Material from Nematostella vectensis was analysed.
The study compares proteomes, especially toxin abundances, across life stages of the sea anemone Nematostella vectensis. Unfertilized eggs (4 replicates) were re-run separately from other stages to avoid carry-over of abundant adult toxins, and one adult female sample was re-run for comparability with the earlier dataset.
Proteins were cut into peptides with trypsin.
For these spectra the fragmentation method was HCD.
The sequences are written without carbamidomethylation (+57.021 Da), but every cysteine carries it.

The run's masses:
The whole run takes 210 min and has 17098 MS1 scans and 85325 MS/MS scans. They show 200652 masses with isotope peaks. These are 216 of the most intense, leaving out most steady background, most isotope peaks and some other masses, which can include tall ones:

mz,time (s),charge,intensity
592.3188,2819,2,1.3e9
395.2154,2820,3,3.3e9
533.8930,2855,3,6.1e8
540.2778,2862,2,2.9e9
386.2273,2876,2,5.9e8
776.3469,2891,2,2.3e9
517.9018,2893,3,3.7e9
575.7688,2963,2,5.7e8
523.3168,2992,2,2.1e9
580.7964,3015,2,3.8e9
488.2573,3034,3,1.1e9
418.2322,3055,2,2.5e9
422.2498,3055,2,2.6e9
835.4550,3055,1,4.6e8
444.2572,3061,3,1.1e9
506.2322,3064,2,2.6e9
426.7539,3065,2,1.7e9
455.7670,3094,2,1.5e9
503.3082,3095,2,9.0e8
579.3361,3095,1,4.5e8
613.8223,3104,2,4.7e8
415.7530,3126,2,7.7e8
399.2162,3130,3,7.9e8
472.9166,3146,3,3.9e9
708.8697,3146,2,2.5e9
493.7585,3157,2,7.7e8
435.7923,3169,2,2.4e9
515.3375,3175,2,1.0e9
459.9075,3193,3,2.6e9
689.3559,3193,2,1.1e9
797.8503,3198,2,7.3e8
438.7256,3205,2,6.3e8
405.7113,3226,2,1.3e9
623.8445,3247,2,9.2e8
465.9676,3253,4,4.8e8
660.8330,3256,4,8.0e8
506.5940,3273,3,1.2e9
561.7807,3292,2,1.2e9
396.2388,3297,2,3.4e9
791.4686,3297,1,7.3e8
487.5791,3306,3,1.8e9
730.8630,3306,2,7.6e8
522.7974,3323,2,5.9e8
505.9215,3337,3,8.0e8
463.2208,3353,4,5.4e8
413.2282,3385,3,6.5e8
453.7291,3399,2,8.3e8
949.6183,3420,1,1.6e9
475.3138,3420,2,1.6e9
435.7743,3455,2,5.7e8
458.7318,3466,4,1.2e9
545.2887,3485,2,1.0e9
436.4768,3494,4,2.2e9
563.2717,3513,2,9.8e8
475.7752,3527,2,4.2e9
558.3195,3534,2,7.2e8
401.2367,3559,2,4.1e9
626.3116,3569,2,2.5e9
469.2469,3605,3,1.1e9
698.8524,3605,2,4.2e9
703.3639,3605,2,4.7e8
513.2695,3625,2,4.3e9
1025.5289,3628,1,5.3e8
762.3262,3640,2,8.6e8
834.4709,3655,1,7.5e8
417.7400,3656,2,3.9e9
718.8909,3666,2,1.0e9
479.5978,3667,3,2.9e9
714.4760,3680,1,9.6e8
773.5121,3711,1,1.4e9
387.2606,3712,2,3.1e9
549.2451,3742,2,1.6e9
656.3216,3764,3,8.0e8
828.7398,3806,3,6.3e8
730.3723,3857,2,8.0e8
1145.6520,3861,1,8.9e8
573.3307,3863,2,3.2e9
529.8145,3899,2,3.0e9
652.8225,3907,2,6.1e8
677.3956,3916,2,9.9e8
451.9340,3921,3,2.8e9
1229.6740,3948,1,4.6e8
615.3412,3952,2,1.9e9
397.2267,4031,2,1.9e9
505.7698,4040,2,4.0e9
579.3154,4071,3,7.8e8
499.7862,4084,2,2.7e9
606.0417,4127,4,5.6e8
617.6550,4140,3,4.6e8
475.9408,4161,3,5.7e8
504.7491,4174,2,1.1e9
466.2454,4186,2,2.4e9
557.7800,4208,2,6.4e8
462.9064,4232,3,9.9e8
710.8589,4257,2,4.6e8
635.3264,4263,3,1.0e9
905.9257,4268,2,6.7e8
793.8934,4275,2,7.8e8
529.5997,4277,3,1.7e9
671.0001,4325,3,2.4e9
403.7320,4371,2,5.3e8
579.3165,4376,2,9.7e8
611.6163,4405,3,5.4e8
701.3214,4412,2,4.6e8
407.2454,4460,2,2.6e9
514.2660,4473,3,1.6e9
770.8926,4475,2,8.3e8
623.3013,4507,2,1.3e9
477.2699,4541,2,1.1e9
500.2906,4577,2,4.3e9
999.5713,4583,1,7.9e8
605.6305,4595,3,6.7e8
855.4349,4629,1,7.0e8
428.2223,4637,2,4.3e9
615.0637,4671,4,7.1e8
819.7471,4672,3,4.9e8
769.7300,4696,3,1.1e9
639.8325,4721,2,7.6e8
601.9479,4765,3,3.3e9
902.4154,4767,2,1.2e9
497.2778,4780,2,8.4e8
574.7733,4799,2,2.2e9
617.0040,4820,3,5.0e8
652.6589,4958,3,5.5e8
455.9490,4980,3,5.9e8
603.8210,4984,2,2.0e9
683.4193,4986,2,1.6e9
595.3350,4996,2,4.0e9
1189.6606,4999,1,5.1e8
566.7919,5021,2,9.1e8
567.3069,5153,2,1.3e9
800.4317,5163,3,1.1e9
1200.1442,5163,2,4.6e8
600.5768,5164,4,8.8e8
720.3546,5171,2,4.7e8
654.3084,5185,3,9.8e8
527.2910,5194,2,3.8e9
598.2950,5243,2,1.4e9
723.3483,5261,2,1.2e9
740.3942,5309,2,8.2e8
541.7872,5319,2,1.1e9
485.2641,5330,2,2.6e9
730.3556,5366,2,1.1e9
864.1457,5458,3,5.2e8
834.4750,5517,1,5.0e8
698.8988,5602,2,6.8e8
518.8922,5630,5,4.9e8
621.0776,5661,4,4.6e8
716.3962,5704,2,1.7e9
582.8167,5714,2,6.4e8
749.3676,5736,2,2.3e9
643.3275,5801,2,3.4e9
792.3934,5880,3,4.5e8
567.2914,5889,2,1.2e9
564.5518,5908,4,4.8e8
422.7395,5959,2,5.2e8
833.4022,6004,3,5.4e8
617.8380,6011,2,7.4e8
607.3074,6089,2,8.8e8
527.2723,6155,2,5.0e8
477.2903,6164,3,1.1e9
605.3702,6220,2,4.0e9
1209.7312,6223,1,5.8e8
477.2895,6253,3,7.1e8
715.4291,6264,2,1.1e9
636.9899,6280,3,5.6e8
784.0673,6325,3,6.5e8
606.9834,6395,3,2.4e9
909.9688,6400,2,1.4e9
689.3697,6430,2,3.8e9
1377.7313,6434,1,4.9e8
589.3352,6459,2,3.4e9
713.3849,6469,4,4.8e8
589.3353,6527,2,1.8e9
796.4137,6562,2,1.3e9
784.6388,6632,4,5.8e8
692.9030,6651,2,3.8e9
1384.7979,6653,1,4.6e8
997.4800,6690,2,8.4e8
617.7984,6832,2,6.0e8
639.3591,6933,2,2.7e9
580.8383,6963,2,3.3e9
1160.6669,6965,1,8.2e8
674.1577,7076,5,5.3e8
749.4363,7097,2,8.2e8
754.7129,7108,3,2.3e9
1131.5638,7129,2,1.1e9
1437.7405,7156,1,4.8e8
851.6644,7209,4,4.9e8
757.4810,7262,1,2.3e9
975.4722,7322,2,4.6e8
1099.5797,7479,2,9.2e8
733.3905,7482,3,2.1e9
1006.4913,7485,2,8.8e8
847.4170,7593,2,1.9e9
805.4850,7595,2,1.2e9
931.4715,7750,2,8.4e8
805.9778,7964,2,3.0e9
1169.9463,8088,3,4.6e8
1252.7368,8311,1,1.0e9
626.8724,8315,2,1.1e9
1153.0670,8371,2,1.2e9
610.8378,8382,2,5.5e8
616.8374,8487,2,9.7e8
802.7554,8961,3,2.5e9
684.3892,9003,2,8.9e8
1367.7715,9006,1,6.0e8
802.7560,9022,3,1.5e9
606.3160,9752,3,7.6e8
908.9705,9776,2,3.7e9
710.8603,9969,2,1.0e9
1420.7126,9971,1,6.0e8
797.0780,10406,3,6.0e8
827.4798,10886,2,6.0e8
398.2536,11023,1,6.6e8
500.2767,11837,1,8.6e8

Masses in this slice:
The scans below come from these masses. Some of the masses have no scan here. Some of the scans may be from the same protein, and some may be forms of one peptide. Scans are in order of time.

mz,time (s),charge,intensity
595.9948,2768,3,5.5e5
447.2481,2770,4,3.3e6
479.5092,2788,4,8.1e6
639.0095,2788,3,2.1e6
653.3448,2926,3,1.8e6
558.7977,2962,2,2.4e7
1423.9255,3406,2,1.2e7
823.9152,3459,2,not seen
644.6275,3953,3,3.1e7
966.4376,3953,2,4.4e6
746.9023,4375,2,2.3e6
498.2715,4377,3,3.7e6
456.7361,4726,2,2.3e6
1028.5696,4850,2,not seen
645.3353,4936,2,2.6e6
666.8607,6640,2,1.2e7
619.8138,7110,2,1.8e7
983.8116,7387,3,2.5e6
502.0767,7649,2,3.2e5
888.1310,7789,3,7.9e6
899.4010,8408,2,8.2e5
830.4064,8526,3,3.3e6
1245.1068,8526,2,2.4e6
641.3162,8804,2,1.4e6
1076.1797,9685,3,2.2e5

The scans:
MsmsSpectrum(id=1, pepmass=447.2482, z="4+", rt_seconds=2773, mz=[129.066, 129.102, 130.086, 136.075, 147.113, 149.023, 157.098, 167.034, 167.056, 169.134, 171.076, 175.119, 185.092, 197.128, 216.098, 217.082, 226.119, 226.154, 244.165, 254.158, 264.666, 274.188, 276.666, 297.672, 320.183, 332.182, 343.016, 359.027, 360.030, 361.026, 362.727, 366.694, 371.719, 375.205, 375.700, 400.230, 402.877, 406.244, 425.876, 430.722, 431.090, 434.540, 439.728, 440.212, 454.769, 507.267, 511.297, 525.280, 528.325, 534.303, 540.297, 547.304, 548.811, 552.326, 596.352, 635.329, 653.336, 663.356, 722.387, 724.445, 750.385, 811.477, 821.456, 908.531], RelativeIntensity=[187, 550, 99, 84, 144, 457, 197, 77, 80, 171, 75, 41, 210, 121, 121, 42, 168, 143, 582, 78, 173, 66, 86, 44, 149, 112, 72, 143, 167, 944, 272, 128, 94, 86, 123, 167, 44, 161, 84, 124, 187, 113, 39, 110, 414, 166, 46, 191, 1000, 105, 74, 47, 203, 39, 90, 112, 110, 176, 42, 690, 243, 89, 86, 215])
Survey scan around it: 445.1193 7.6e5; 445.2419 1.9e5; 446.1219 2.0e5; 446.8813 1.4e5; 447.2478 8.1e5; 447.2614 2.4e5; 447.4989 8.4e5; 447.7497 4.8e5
Proposed peptides:
1) GASPRPSPQPSPVPQRK, firm, 99%
Source protein: UspA domain-containing protein (NEMVEDRAFT_v1g242153, A7S1A8)
Peaks accounted for: 129.07 [b2], 129.10 [y1-H2O], 130.09 [y1-NH3], 147.11 [y1], 216.10 [b3], 264.67 [y4++], 362.73 [y6++], 366.69 [b8-H2O++], 375.70 [b8++], 406.24 [y7++], 430.72 [b9-H2O++], 439.73 [b9++], 454.77 [y8++], 511.30 [y4-NH3], 528.33 [y4], 635.33 [b7-H2O], 653.34 [b7], 663.36 [int PRPSPQ], 724.45 [y6], 750.39 [b8], 811.48 [y7], 908.53 [y8]

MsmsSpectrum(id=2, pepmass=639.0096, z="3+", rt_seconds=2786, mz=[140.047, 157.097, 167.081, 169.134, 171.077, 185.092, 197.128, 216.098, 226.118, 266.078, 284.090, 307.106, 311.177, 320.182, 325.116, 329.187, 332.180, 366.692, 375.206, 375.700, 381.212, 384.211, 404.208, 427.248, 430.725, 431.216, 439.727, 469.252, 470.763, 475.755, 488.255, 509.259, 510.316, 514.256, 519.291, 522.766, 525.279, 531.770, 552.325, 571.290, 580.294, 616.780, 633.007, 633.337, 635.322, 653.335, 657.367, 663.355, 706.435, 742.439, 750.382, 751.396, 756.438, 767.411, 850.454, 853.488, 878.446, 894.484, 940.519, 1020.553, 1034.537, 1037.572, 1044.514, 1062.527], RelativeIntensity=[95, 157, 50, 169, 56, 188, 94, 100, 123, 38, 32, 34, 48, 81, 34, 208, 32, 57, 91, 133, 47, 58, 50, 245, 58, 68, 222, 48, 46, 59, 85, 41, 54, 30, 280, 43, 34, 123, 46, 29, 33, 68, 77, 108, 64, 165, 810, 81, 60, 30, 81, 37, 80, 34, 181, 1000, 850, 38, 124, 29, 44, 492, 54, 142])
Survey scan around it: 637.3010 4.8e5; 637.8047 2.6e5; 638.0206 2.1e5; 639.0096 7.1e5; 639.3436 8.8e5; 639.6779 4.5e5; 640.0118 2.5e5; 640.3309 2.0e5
Against scan 1, this peptide measures about 129.04 Da heavier. Recurring here: that scan's b3, b7, b8, b8++ and b9++. Moved by the same mass, divided by the ion's charge: that scan's y4 to 657.37 (y5 here), y4++ to 329.19 (y5++ here), y6 to 853.49 (y7 here), y6++ to 427.25 (y7++ here), y7 to 940.52 (y8 here).
Proposed peptides:
1) GASPRPSPQPSPVPQRKE, firm, 99%
Source protein: UspA domain-containing protein (NEMVEDRAFT_v1g242153, A7S1A8)
Peaks accounted for: 157.10 [int SP-CO], 167.08 [int SP-H2O], 169.13 [int PV-CO], 185.09 [int SP], 197.13 [int PV], 216.10 [b3], 226.12 [int PQ], 320.18 [y5-H2O++], 329.19 [y5++], 366.69 [b8-H2O++], 375.70 [b8++], 381.21 [int PSPV], 427.25 [y7++], 430.73 [b9-H2O++], 431.22 [b9-NH3++], 439.73 [b9++], 469.25 [b5], 470.76 [y8++], 488.26 [b10++], 510.32 [int PQRK], 519.29 [y9++], 522.77 [b11-H2O++], 531.77 [b11++], 571.29 [b12-H2O++], 580.29 [b12++], 633.01 [p-H2O+++], 633.34 [p-NH3+++], 635.32 [b7-H2O], 653.34 [b7], 657.37 [y5], 663.36 [int PRPSPQ], 706.44 [int PVPQRK], 750.38 [b8], 756.44 [y6], 850.45 [a9], 853.49 [y7], 878.45 [b9], 940.52 [y8], 1020.55 [y9-NH3], 1034.54 [a11], 1037.57 [y9], 1044.51 [b11-H2O], 1062.53 [b11]

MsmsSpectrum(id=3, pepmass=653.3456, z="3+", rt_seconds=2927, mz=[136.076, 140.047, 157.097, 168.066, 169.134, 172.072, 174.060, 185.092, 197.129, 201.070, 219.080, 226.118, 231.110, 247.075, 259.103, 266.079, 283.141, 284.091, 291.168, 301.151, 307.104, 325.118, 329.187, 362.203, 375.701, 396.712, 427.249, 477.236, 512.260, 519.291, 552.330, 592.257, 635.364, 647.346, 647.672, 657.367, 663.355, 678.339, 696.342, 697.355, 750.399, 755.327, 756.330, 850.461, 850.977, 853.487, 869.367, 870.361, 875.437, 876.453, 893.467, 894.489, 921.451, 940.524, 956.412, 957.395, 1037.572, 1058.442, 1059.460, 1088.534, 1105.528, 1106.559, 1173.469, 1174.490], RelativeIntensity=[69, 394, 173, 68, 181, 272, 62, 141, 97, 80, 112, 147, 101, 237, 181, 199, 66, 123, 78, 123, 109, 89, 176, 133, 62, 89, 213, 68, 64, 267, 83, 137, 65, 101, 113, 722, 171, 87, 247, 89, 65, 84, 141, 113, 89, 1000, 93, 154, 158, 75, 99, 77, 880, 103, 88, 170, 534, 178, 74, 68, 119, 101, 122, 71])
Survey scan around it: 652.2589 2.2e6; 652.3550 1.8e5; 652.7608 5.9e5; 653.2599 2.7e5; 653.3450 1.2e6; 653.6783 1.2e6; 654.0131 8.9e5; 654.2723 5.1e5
Proposed peptides:
1) (+43.01)-GASPRPSPQPSPVPQRKE, tentative, 40%
2) anything else, tentative, 60%
Source protein: UspA domain-containing protein (NEMVEDRAFT_v1g242153, A7S1A8), if the peptide is right
Peaks accounted for: 157.10 [int SP-CO], 169.13 [int PV-CO], 172.07 [b2], 185.09 [int SP], 197.13 [int PV], 226.12 [int PQ], 231.11 [a3], 259.10 [b3], 329.19 [y5++], 427.25 [y7++], 512.26 [b5], 519.29 [y9++], 647.35 [p-H2O+++], 647.67 [p-NH3+++], 657.37 [y5], 663.36 [int PRPSPQ], 696.34 [b7], 850.46 [y15++], 853.49 [y7], 921.45 [b9], 940.52 [y8], 1037.57 [y9], 1105.53 [b11]

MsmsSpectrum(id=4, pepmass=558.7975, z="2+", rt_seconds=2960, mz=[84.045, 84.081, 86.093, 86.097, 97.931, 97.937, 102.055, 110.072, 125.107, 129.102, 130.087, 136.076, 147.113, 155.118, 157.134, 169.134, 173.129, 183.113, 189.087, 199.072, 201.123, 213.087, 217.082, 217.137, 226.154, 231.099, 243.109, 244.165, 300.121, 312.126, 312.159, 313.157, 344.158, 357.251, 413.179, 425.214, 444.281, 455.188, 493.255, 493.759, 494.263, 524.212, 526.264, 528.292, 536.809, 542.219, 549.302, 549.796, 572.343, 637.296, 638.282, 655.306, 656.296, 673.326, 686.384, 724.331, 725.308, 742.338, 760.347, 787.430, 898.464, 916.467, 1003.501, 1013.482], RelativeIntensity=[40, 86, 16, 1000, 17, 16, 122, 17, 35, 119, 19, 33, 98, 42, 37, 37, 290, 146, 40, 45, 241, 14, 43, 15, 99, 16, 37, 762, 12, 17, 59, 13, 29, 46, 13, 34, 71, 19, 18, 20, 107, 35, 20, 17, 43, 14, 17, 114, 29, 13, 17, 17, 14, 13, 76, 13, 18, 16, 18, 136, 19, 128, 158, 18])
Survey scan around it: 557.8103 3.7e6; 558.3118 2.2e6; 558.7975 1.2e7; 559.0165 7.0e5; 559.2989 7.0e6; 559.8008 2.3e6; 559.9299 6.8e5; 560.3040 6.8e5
Proposed peptides:
1) LSETNQSIPK, firm, 99%
Source protein: CLIC N-terminal domain-containing protein (NEMVEDRAFT_v1g242968, A7S5C0)
Peaks accounted for: 84.05 [E-H2O immonium], 84.08 [K-NH3 immonium], 86.10 [L/I immonium], 102.06 [E immonium], 129.10 [y1-H2O], 130.09 [y1-NH3], 147.11 [y1], 173.13 [a2], 183.11 [b2-H2O], 189.09 [int SE-CO], 199.07 [int SE-H2O], 201.12 [b2], 213.09 [int ET-H2O], 217.08 [int SE], 226.15 [y2-H2O], 231.10 [int ET], 243.11 [int NQ], 244.17 [y2], 344.16 [int TNQ], 357.25 [y3], 444.28 [y4], 493.26 [y9-H2O++], 493.76 [y9-H2O++ isotope], 549.80 [p-H2O++], 572.34 [y5], 655.31 [b6-H2O], 686.38 [y6], 742.34 [b7-H2O], 760.35 [b7], 787.43 [y7], 898.46 [y8-H2O], 916.47 [y8], 1003.50 [y9]

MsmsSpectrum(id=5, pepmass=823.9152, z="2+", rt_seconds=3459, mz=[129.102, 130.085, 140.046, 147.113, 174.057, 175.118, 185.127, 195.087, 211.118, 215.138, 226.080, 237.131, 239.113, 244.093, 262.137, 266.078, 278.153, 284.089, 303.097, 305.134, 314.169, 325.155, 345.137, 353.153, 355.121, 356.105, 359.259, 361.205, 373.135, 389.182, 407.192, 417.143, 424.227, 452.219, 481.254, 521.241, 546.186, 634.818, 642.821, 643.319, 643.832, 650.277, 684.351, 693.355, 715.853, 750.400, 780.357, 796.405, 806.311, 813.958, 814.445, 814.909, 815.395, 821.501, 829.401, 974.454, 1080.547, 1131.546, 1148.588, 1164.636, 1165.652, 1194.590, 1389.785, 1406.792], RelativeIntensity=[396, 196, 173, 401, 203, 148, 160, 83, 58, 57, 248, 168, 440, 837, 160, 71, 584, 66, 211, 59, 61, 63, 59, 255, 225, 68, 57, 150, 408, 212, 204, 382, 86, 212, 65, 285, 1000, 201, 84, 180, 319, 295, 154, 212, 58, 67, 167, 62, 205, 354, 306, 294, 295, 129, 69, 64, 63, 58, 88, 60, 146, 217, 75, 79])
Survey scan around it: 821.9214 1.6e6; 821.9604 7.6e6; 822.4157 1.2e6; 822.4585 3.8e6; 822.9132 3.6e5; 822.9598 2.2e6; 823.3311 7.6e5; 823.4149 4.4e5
Proposed peptides:
1) GGTHVNYVTDQIVDK at M+1, firm, 99%
Source protein: DNA topoisomerase 2 (NEMVEDRAFT_v1g162970, A7RUU5)
Peaks accounted for: 129.10 [y1-H2O], 130.09 [y1-NH3], 147.11 [y1], 262.14 [y2], 353.15 [b4], 361.21 [y3], 424.23 [a5], 452.22 [b5], 715.85 [y12++], 1080.55 [y9], 1194.59 [y10]

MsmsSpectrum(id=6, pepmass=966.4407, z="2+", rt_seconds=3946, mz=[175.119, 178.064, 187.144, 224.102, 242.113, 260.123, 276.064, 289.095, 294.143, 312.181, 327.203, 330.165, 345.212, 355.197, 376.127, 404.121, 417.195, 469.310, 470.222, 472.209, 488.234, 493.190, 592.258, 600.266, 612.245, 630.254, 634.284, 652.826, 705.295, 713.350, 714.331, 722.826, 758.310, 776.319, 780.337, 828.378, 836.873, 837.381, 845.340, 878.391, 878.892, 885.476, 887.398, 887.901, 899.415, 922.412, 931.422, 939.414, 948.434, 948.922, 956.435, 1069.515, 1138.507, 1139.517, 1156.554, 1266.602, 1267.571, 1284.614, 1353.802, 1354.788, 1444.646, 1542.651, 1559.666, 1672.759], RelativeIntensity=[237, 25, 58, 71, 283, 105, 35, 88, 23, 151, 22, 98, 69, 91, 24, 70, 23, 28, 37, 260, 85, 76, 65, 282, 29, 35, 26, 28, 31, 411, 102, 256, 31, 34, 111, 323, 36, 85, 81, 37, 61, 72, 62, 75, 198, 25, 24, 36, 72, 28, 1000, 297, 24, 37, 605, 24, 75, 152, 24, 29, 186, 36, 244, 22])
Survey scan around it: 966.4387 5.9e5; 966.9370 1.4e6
Proposed peptides:
1) ASTLDCQSLGADIQCHR, firm, 99%
Source protein: CLIC N-terminal domain-containing protein (NEMVEDRAFT_v1g242968, A7S5C0)
Peaks accounted for: 175.12 [y1], 242.11 [b3-H2O], 260.12 [b3], 276.06 [int DC], 289.10 [int CQ], 312.18 [y2], 330.17 [int TLD], 355.20 [b4-H2O], 376.13 [int CQS], 404.12 [int DCQ], 417.20 [int STLD], 470.22 [b5-H2O], 472.21 [y3], 488.23 [b5], 600.27 [y4], 630.25 [b6-H2O], 713.35 [y5], 722.83 [y12++], 758.31 [b7-H2O], 776.32 [b7], 780.34 [y13++], 828.38 [y6], 836.87 [y14++], 845.34 [b8-H2O], 878.39 [y15-H2O++], 878.89 [y15-NH3++], 887.40 [y15++], 887.90 [y15++ isotope], 899.42 [y7], 922.41 [y16-NH3++], 939.41 [y8-NH3], 956.44 [y8], 1069.52 [y9], 1139.52 [y10-NH3], 1156.55 [y10], 1266.60 [y11-H2O], 1267.57 [y11-NH3], 1284.61 [y11], 1444.65 [y12], 1542.65 [y13-NH3], 1559.67 [y13], 1672.76 [y14]

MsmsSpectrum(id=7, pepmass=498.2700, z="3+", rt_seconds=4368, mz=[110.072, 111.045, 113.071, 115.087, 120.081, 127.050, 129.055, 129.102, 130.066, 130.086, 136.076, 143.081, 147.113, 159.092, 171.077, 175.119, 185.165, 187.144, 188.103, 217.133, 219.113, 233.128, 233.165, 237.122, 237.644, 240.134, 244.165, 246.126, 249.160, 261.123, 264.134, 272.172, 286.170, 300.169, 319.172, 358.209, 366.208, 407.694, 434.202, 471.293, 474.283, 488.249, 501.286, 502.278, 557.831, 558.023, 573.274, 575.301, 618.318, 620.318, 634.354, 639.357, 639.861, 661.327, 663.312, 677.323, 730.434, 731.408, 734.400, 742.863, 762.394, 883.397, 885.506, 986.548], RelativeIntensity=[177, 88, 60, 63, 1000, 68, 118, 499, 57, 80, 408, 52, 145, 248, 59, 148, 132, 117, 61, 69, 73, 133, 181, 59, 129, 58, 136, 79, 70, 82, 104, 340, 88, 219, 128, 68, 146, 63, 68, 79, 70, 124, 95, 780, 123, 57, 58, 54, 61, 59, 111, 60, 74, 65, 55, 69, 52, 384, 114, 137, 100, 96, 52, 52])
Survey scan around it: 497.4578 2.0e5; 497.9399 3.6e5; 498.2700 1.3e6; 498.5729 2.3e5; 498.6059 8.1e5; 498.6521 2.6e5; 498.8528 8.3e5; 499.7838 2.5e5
Proposed peptides:
1) TRPFPYPYLNPK, firm, 99%
Source protein: Arachidonate 5-lipoxygenase (NEMVEDRAFT_v1g229180, A7S1H7)
Peaks accounted for: 120.08 [F immonium], 129.10 [y1-H2O], 130.09 [y1-NH3], 136.08 [Y immonium], 147.11 [y1], 233.13 [int PY-CO], 244.17 [y2], 261.12 [int PY], 300.17 [b5++], 358.21 [y3], 366.21 [y6++], 471.29 [y4], 474.28 [a4], 488.25 [int PYLN], 502.28 [b4], 634.35 [y5], 731.41 [y6], 734.40 [a6], 762.39 [b6]

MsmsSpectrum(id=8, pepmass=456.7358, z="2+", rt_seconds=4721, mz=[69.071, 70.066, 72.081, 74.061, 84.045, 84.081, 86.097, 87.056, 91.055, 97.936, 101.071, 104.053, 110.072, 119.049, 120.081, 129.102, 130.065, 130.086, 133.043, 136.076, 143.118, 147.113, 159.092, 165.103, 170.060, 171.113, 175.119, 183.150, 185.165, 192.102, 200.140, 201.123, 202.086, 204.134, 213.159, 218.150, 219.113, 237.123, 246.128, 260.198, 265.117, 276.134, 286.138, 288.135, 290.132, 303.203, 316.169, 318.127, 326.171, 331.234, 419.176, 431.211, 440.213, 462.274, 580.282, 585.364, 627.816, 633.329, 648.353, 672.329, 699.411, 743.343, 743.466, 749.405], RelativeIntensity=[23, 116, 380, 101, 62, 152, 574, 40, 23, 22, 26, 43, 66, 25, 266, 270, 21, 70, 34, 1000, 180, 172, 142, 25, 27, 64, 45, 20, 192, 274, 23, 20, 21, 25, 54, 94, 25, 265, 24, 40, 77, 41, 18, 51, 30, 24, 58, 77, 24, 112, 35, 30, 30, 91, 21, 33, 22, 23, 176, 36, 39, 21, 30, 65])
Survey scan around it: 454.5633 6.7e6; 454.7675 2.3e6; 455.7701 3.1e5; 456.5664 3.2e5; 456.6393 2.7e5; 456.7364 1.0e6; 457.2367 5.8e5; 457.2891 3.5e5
Proposed peptides:
1) YTWMLAK, firm, 99%
Source protein: Arachidonate 5-lipoxygenase (NEMVEDRAFT_v1g229180, A7S1H7)
Peaks accounted for: 74.06 [T immonium], 84.08 [K-NH3 immonium], 86.10 [L/I immonium], 104.05 [M immonium], 129.10 [y1-H2O], 130.09 [y1-NH3], 136.08 [Y immonium], 147.11 [y1], 159.09 [W immonium], 200.14 [y2-H2O], 201.12 [y2-NH3], 218.15 [y2], 237.12 [a2], 265.12 [b2], 288.14 [int TW], 290.13 [int WM-CO], 316.17 [y5-NH3++], 318.13 [int WM], 331.23 [y3], 419.18 [int TWM], 431.21 [int WML], 462.27 [y4], 648.35 [y5], 749.41 [y6]

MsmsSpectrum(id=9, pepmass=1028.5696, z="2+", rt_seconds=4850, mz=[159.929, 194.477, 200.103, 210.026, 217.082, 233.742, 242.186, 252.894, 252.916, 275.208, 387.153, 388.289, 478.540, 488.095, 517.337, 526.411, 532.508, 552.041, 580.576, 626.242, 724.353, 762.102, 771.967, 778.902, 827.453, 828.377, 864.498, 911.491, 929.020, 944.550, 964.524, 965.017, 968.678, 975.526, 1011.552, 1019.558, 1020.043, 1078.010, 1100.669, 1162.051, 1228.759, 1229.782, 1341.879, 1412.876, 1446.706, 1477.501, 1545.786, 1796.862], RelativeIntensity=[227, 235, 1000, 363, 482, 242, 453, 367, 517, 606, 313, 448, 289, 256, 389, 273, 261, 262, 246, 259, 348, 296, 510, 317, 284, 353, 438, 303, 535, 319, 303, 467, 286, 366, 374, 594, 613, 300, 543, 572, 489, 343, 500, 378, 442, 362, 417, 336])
Proposed peptides:
1) AQEGEEALKTQLLQELKK, good, 90%
Source protein: CLIC N-terminal domain-containing protein (NEMVEDRAFT_v1g242968, A7S5C0)
Peaks accounted for: 200.10 [b2], 275.21 [y2], 387.15 [int GEEA], 388.29 [y3], 517.34 [y4], 626.24 [b6-H2O], 828.38 [b8], 864.50 [y15++], 929.02 [y16++], 1019.56 [p-H2O++], 1020.04 [p-NH3++], 1100.67 [y9], 1228.76 [y10], 1412.88 [y12]

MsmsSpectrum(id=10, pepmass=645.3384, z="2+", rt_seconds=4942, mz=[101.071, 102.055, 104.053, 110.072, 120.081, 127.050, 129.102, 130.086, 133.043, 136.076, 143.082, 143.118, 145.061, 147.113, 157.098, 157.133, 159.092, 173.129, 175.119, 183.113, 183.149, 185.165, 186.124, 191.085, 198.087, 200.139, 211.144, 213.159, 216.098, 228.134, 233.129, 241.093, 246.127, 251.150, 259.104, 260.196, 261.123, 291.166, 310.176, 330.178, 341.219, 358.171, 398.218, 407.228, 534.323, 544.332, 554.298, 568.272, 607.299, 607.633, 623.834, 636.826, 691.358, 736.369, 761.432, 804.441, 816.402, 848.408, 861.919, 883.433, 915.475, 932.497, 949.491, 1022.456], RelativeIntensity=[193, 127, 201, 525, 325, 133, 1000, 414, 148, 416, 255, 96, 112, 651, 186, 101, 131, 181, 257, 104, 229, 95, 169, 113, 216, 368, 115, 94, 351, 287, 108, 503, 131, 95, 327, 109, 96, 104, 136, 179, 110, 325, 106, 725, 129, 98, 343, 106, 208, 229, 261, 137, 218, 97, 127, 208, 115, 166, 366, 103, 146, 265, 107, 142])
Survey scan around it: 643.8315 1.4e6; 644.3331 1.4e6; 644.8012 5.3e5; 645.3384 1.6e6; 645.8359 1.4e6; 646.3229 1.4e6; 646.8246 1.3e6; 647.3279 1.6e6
Proposed peptides:
1) (+43.01)-TNVQLHFPYK, good, 90%
Source protein: CLIC N-terminal domain-containing protein (NEMVEDRAFT_v1g242968, A7S5C0)
Peaks accounted for: 101.07 [Q immonium], 110.07 [H immonium], 120.08 [F immonium], 129.10 [y1-H2O], 130.09 [y1-NH3], 136.08 [Y immonium], 145.06 [b1], 147.11 [y1], 200.14 [int VQ-CO], 228.13 [int VQ], 233.13 [int PY-CO], 241.09 [b2-H2O], 251.15 [int LH], 259.10 [b2], 261.12 [int PY], 310.18 [y2], 330.18 [a3], 341.22 [int VQL], 358.17 [b3], 398.22 [int LHF], 407.23 [y3], 554.30 [y4], 636.83 [p-NH3++], 691.36 [y5], 736.37 [b6], 804.44 [y6], 883.43 [b7], 915.48 [y7-NH3], 932.50 [y7]

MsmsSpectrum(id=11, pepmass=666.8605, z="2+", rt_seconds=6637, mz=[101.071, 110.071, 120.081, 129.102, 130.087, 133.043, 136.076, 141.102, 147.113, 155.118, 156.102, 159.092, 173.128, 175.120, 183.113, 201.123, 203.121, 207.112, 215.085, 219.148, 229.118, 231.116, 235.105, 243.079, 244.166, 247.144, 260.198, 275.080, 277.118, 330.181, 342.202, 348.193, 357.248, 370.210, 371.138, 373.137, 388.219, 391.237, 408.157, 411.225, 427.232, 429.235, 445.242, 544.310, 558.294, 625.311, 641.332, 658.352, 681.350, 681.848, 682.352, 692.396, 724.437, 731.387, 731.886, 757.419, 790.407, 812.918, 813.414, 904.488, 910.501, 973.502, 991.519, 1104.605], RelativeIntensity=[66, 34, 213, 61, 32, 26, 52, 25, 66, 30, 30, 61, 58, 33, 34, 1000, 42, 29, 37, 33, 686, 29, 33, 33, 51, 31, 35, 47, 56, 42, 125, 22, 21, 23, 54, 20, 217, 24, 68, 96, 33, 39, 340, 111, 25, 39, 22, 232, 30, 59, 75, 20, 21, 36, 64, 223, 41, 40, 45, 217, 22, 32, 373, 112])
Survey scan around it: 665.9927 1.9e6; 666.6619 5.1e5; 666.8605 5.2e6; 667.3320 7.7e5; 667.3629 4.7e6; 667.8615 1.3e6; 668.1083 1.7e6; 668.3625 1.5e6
Proposed peptides:
1) DILSFVNVGPGSK, firm, 99%
Source protein: CLIC N-terminal domain-containing protein (NEMVEDRAFT_v1g242968, A7S5C0)
Peaks accounted for: 120.08 [F immonium], 129.10 [y1-H2O], 130.09 [y1-NH3], 147.11 [y1], 201.12 [a2], 219.15 [int FV-CO], 229.12 [b2], 247.14 [int FV], 330.18 [int LSF-H2O], 342.20 [b3], 348.19 [int LSF], 370.21 [y4-H2O], 388.22 [y4], 411.23 [b4-H2O], 427.23 [y5-H2O], 429.24 [b4], 445.24 [y5], 544.31 [y6], 558.29 [b5-H2O], 658.35 [y7], 757.42 [y8], 904.49 [y9], 973.50 [y10-H2O], 991.52 [y10], 1104.61 [y11]

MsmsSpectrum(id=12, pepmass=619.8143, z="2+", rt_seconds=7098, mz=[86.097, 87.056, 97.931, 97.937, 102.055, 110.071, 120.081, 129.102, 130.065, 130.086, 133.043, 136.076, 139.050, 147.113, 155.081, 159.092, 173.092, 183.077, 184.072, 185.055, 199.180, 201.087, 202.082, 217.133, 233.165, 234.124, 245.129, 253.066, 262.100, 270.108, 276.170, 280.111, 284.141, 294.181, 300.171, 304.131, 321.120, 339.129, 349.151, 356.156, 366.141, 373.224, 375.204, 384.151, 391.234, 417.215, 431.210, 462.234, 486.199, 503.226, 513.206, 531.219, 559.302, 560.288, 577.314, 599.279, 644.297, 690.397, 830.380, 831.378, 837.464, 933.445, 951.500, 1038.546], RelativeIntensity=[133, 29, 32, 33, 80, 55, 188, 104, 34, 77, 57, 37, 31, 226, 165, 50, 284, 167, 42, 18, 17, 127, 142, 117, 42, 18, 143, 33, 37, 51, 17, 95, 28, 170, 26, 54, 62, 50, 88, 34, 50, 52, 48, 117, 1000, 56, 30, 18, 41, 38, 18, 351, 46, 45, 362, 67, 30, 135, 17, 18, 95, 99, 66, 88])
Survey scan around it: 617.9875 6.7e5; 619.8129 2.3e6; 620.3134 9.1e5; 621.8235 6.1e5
Proposed peptides:
1) EASNFLWPFK, firm, 99%
Source protein: Large ribosomal subunit protein uL30 (NEMVEDRAFT_v1g245394, A7SHY5)
Peaks accounted for: 86.10 [L/I immonium], 87.06 [N immonium], 102.06 [a1], 120.08 [F immonium], 129.10 [y1-H2O], 130.09 [y1-NH3], 147.11 [y1], 159.09 [W immonium], 173.09 [a2], 183.08 [b2-H2O], 184.07 [int SN-H2O], 201.09 [b2], 202.08 [int SN], 217.13 [int PF-CO], 245.13 [int PF], 270.11 [b3-H2O], 276.17 [y2-H2O], 284.14 [int WP], 294.18 [y2], 300.17 [int LW], 349.15 [int SNF], 373.22 [y3-H2O], 375.20 [int NFL], 384.15 [b4-H2O], 391.23 [y3], 431.21 [int WPF], 462.23 [int SNFL], 531.22 [b5-H2O], 559.30 [y4-H2O], 560.29 [y4-NH3], 577.31 [y4], 644.30 [b6-H2O], 690.40 [y5], 830.38 [b7-H2O], 831.38 [b7-H2O isotope], 837.46 [y6], 1038.55 [y8]

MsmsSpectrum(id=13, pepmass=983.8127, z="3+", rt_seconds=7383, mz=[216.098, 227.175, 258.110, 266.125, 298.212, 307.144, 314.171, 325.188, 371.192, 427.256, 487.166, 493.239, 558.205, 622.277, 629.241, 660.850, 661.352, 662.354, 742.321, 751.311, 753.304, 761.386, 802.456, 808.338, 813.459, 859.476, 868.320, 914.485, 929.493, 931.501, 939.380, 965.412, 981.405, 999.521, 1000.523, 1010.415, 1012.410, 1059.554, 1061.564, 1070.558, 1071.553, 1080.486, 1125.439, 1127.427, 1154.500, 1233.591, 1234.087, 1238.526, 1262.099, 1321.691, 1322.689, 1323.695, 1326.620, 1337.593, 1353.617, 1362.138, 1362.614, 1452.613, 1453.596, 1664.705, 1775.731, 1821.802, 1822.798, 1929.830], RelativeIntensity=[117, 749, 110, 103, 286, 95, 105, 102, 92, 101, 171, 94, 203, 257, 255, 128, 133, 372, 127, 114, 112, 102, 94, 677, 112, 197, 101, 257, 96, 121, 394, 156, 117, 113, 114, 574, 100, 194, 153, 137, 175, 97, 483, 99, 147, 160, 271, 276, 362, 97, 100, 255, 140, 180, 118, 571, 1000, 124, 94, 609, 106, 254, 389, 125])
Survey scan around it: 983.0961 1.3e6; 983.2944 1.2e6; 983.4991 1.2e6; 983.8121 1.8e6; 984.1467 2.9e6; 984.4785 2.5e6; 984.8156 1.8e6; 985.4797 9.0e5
Proposed peptides:
1) IIAEGPNLVIHQPDDVLDAMGEWCTR, firm, 99%
Source protein: Exonuclease domain-containing protein (NEMVEDRAFT_v1g209170, A7SA98)
Peaks accounted for: 227.18 [b2], 258.11 [int AEG], 266.13 [int HQ], 298.21 [b3], 314.17 [int IAE], 325.19 [int PNL], 371.19 [int IAEG], 427.26 [b4], 622.28 [y4], 751.31 [y5], 808.34 [y6], 939.38 [y7], 965.41 [y16++], 1010.42 [y8], 1071.55 [b20++], 1125.44 [y9], 1233.59 [y21++], 1234.09 [y21++ isotope], 1238.53 [y10], 1262.10 [y22++], 1326.62 [y23++], 1337.59 [y11], 1353.62 [y24-NH3++], 1362.14 [y24++], 1452.61 [y12], 1664.71 [y14], 1775.73 [y15-NH3], 1929.83 [y16]

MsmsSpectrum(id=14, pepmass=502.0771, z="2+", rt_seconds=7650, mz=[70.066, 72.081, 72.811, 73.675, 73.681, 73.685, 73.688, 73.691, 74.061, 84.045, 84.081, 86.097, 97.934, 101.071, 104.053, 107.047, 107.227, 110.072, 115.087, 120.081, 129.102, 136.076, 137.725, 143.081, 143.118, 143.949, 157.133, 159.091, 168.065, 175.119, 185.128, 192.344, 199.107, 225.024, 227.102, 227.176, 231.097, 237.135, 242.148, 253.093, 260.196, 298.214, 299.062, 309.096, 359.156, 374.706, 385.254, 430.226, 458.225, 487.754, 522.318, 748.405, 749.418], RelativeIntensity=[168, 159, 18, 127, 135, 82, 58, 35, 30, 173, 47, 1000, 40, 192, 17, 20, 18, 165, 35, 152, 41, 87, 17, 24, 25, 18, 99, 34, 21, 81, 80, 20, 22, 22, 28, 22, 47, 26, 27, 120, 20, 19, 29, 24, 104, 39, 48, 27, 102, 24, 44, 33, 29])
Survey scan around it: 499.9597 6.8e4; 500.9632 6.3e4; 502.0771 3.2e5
Proposed peptides: unassigned

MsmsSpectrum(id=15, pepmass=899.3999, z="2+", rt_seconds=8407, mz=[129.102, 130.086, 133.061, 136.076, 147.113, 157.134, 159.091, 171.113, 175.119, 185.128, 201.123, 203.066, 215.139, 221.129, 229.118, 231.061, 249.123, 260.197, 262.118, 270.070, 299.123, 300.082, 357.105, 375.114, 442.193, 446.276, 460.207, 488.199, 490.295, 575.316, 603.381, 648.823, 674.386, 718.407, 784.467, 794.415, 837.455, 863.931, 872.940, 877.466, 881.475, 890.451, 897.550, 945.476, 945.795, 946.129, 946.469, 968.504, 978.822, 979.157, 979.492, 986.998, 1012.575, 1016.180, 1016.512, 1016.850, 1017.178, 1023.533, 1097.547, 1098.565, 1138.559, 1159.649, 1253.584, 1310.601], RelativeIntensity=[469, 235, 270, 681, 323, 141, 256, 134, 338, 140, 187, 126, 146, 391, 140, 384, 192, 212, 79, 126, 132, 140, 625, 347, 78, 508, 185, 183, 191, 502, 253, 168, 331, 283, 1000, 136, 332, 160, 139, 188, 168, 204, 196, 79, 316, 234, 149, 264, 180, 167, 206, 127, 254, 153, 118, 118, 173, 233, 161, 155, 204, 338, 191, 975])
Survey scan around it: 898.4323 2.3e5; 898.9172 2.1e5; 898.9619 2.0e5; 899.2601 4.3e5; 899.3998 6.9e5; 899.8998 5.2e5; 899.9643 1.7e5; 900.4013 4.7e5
Proposed peptides:
1) DDSGLGDDWYVEWIK, firm, 99%
Source protein: Arachidonate 5-lipoxygenase (NEMVEDRAFT_v1g229180, A7S1H7)
Peaks accounted for: 129.10 [y1-H2O], 130.09 [y1-NH3], 136.08 [Y immonium], 147.11 [y1], 159.09 [W immonium], 171.11 [int GL], 201.12 [int VE-CO], 203.07 [a2], 229.12 [int VE], 231.06 [b2], 260.20 [y2], 300.08 [b3-H2O], 357.11 [b4-H2O], 375.11 [b4], 446.28 [y3], 460.21 [a5], 488.20 [b5], 575.32 [y4], 674.39 [y5], 837.46 [y6], 1023.53 [y7], 1138.56 [y8], 1253.58 [y9], 1310.60 [y10]

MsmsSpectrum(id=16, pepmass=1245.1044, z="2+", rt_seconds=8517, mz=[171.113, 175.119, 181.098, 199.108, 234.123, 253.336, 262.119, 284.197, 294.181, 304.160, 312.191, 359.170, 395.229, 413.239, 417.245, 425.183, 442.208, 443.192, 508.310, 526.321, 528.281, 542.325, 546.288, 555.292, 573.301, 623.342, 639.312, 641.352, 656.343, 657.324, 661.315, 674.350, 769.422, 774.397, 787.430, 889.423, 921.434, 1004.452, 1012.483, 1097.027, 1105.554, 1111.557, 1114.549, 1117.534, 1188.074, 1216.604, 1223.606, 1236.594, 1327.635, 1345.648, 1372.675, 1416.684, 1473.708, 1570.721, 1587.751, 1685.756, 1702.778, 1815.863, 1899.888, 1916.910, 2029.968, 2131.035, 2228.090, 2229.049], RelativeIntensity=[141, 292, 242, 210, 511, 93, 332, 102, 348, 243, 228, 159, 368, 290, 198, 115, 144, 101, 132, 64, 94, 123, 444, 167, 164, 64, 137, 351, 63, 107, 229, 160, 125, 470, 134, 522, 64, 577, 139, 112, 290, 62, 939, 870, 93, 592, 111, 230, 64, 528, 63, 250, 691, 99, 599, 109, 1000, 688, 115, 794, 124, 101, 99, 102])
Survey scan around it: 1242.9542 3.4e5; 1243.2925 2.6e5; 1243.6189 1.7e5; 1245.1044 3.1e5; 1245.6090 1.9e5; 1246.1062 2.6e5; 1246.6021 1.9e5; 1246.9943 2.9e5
Proposed peptides:
1) NFPTLTLDNGAEVLDDLDEIER, firm, 99%
Source protein: CLIC N-terminal domain-containing protein (NEMVEDRAFT_v1g242968, A7S5C0)
Peaks accounted for: 171.11 [int PT-CO], 175.12 [y1], 181.10 [int PT-H2O], 199.11 [int PT], 234.12 [a2], 262.12 [b2], 294.18 [int PTL-H2O], 304.16 [y2], 312.19 [int PTL], 359.17 [b3], 413.24 [int PTLT], 417.25 [y3], 442.21 [b4-H2O], 443.19 [b4-NH3], 526.32 [int PTLTL], 528.28 [y4-H2O], 546.29 [y4], 555.29 [b5-H2O], 573.30 [b5], 641.35 [int PTLTLD], 656.34 [b6-H2O], 657.32 [b6-NH3], 661.32 [y5], 674.35 [b6], 769.42 [b7-H2O], 774.40 [y6], 787.43 [b7], 889.42 [y7], 1004.45 [y8], 1114.55 [y20++], 1117.53 [y9], 1188.07 [y21++], 1216.60 [y10], 1236.59 [p-NH3++], 1327.64 [y11-H2O], 1345.65 [y11], 1372.68 [b13], 1416.68 [y12], 1473.71 [y13], 1570.72 [y14-NH3], 1587.75 [y14], 1685.76 [y15-NH3], 1702.78 [y15], 1815.86 [y16], 1899.89 [y17-NH3], 1916.91 [y17], 2131.04 [y19], 2228.09 [y20]

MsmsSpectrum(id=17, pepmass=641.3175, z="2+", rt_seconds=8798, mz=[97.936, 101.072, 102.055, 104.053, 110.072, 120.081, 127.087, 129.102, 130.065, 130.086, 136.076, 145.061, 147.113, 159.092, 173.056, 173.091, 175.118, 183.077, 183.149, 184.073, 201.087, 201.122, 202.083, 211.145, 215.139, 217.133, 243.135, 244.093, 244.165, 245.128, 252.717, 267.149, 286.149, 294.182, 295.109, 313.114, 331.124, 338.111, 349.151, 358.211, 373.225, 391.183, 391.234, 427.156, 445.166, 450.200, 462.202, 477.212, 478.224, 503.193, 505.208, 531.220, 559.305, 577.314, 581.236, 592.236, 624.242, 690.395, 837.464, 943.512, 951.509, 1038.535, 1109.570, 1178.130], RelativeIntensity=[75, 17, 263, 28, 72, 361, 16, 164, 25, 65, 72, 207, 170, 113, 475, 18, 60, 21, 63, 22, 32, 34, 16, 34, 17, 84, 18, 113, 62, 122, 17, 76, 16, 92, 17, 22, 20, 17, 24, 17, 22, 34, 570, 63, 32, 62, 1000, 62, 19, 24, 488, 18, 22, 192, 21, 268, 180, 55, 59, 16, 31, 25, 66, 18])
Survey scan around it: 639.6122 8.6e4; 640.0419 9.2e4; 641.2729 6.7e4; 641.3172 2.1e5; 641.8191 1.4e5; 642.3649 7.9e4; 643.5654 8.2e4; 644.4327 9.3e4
Compared with scan 12, the neutral mass is about 43.01 Da heavier. The peaks in common include scan 12's y1, y2, y3, y4, y5, y6 and y8. Shifted by that mass: that scan's b2 to 244.09.
Proposed peptides:
1) (+43.01)-EASNFLWPFK, good, 90%
Source protein: Large ribosomal subunit protein uL30 (NEMVEDRAFT_v1g245394, A7SHY5)
Peaks accounted for: 102.06 [E immonium], 120.08 [F immonium], 129.10 [y1-H2O], 130.09 [y1-NH3], 145.06 [a1], 147.11 [y1], 159.09 [W immonium], 173.06 [b1], 184.07 [int SN-H2O], 202.08 [int SN], 217.13 [int PF-CO], 244.09 [b2], 245.13 [int PF], 294.18 [y2], 313.11 [b3-H2O], 331.12 [b3], 349.15 [int SNF], 373.23 [y3-H2O], 391.23 [y3], 427.16 [b4-H2O], 445.17 [b4], 559.31 [y4-H2O], 577.31 [y4], 592.24 [b5], 690.40 [y5], 837.46 [y6], 951.51 [y7], 1038.54 [y8], 1109.57 [y9]

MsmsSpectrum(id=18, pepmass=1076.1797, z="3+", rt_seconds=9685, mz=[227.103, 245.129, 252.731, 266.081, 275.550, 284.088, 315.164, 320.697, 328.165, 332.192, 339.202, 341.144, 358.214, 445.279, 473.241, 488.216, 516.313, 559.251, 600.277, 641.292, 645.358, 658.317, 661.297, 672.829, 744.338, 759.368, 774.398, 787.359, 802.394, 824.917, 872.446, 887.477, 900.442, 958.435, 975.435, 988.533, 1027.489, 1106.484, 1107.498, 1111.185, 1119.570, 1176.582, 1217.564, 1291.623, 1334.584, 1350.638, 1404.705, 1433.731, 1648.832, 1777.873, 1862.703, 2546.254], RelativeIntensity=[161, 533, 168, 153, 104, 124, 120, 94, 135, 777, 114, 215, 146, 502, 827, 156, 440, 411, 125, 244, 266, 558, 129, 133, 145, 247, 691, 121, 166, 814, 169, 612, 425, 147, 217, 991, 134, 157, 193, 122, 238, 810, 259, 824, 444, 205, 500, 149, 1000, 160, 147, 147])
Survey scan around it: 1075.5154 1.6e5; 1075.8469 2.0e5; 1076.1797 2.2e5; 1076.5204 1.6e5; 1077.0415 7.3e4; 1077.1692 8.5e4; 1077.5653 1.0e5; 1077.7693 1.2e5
Proposed peptides:
1) EIPENFAVTSEMVEPFLDGMTLEEAINAK at M+2, good, 90%
2) EIPEN(+0.98)FAVTSEMVEPFLDGMTLEEAINAK at M+1, speculative, 10%
Source protein: Arachidonate 5-lipoxygenase (NEMVEDRAFT_v1g229180, A7S1H7)
Peaks accounted for, taking the likeliest candidate: 227.10 [int PE], 245.13 [int PF], 315.16 [y3-NH3], 332.19 [y3], 341.14 [int PEN], 358.21 [int PFL], 445.28 [y4], 473.24 [int VEPF], 488.22 [int PENF], 516.31 [y5], 559.25 [int PENFA], 645.36 [y6], 658.32 [int PENFAV], 661.30 [int PFLDGM], 774.40 [y7], 824.92 [y15++], 872.45 [a8], 887.48 [y8], 900.44 [b8], 988.53 [y9], 1119.57 [y10], 1176.58 [y11], 1217.56 [b11], 1291.62 [y12], 1404.71 [y13], 1648.83 [y15], 1777.87 [y16]

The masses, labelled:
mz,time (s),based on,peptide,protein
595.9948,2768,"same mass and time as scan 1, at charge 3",GASPRPSPQPSPVPQRK,UspA domain-containing protein (A7S1A8)
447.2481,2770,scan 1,GASPRPSPQPSPVPQRK,UspA domain-containing protein (A7S1A8)
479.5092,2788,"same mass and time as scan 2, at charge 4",GASPRPSPQPSPVPQRKE,UspA domain-containing protein (A7S1A8)
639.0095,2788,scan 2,GASPRPSPQPSPVPQRKE,UspA domain-containing protein (A7S1A8)
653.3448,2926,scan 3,(+43.01)-GASPRPSPQPSPVPQRKE (only a guess),"UspA domain-containing protein (A7S1A8), if the peptide is right"
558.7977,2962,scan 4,LSETNQSIPK,CLIC N-terminal domain-containing protein (A7S5C0)
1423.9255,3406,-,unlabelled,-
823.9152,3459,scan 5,GGTHVNYVTDQIVDK at M+1,DNA topoisomerase 2 (A7RUU5)
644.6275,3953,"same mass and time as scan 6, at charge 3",ASTLDCQSLGADIQCHR,CLIC N-terminal domain-containing protein (A7S5C0)
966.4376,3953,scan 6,ASTLDCQSLGADIQCHR,CLIC N-terminal domain-containing protein (A7S5C0)
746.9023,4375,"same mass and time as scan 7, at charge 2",TRPFPYPYLNPK,Arachidonate 5-lipoxygenase (A7S1H7)
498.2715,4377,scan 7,TRPFPYPYLNPK,Arachidonate 5-lipoxygenase (A7S1H7)
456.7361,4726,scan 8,YTWMLAK,Arachidonate 5-lipoxygenase (A7S1H7)
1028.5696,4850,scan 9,AQEGEEALKTQLLQELKK,CLIC N-terminal domain-containing protein (A7S5C0)
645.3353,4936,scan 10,(+43.01)-TNVQLHFPYK,CLIC N-terminal domain-containing protein (A7S5C0)
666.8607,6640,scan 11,DILSFVNVGPGSK,CLIC N-terminal domain-containing protein (A7S5C0)
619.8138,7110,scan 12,EASNFLWPFK,Large ribosomal subunit protein uL30 (A7SHY5)
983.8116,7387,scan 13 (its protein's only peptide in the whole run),IIAEGPNLVIHQPDDVLDAMGEWCTR,Exonuclease domain-containing protein (A7SA98) (rests on one peptide)
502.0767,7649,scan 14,unlabelled,-
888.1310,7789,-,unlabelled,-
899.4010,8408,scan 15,DDSGLGDDWYVEWIK,Arachidonate 5-lipoxygenase (A7S1H7)
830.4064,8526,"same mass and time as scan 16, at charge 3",NFPTLTLDNGAEVLDDLDEIER,CLIC N-terminal domain-containing protein (A7S5C0)
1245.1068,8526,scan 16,NFPTLTLDNGAEVLDDLDEIER,CLIC N-terminal domain-containing protein (A7S5C0)
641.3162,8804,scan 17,(+43.01)-EASNFLWPFK,Large ribosomal subunit protein uL30 (A7SHY5)
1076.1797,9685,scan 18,EIPENFAVTSEMVEPFLDGMTLEEAINAK at M+2,Arachidonate 5-lipoxygenase (A7S1H7)

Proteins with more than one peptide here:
- Scans 1 and 2: 2 peptides of UspA domain-containing protein (NEMVEDRAFT_v1g242153, A7S1A8). These scans cover residues 154-171 of its 171 residues. Scan 3 may belong here too.
- Scans 4, 6, 9, 10, 11 and 16: 6 peptides of CLIC N-terminal domain-containing protein (NEMVEDRAFT_v1g242968, A7S5C0). These scans cover residues 15-31, 54-85, 90-99, 106-118 and 131-148 of its 253 residues.
- Scans 7, 8, 15 and 18: 4 peptides of Arachidonate 5-lipoxygenase (NEMVEDRAFT_v1g229180, A7S1H7). These scans cover residues 81-95, 234-262, 323-329 and 589-600 of its 608 residues.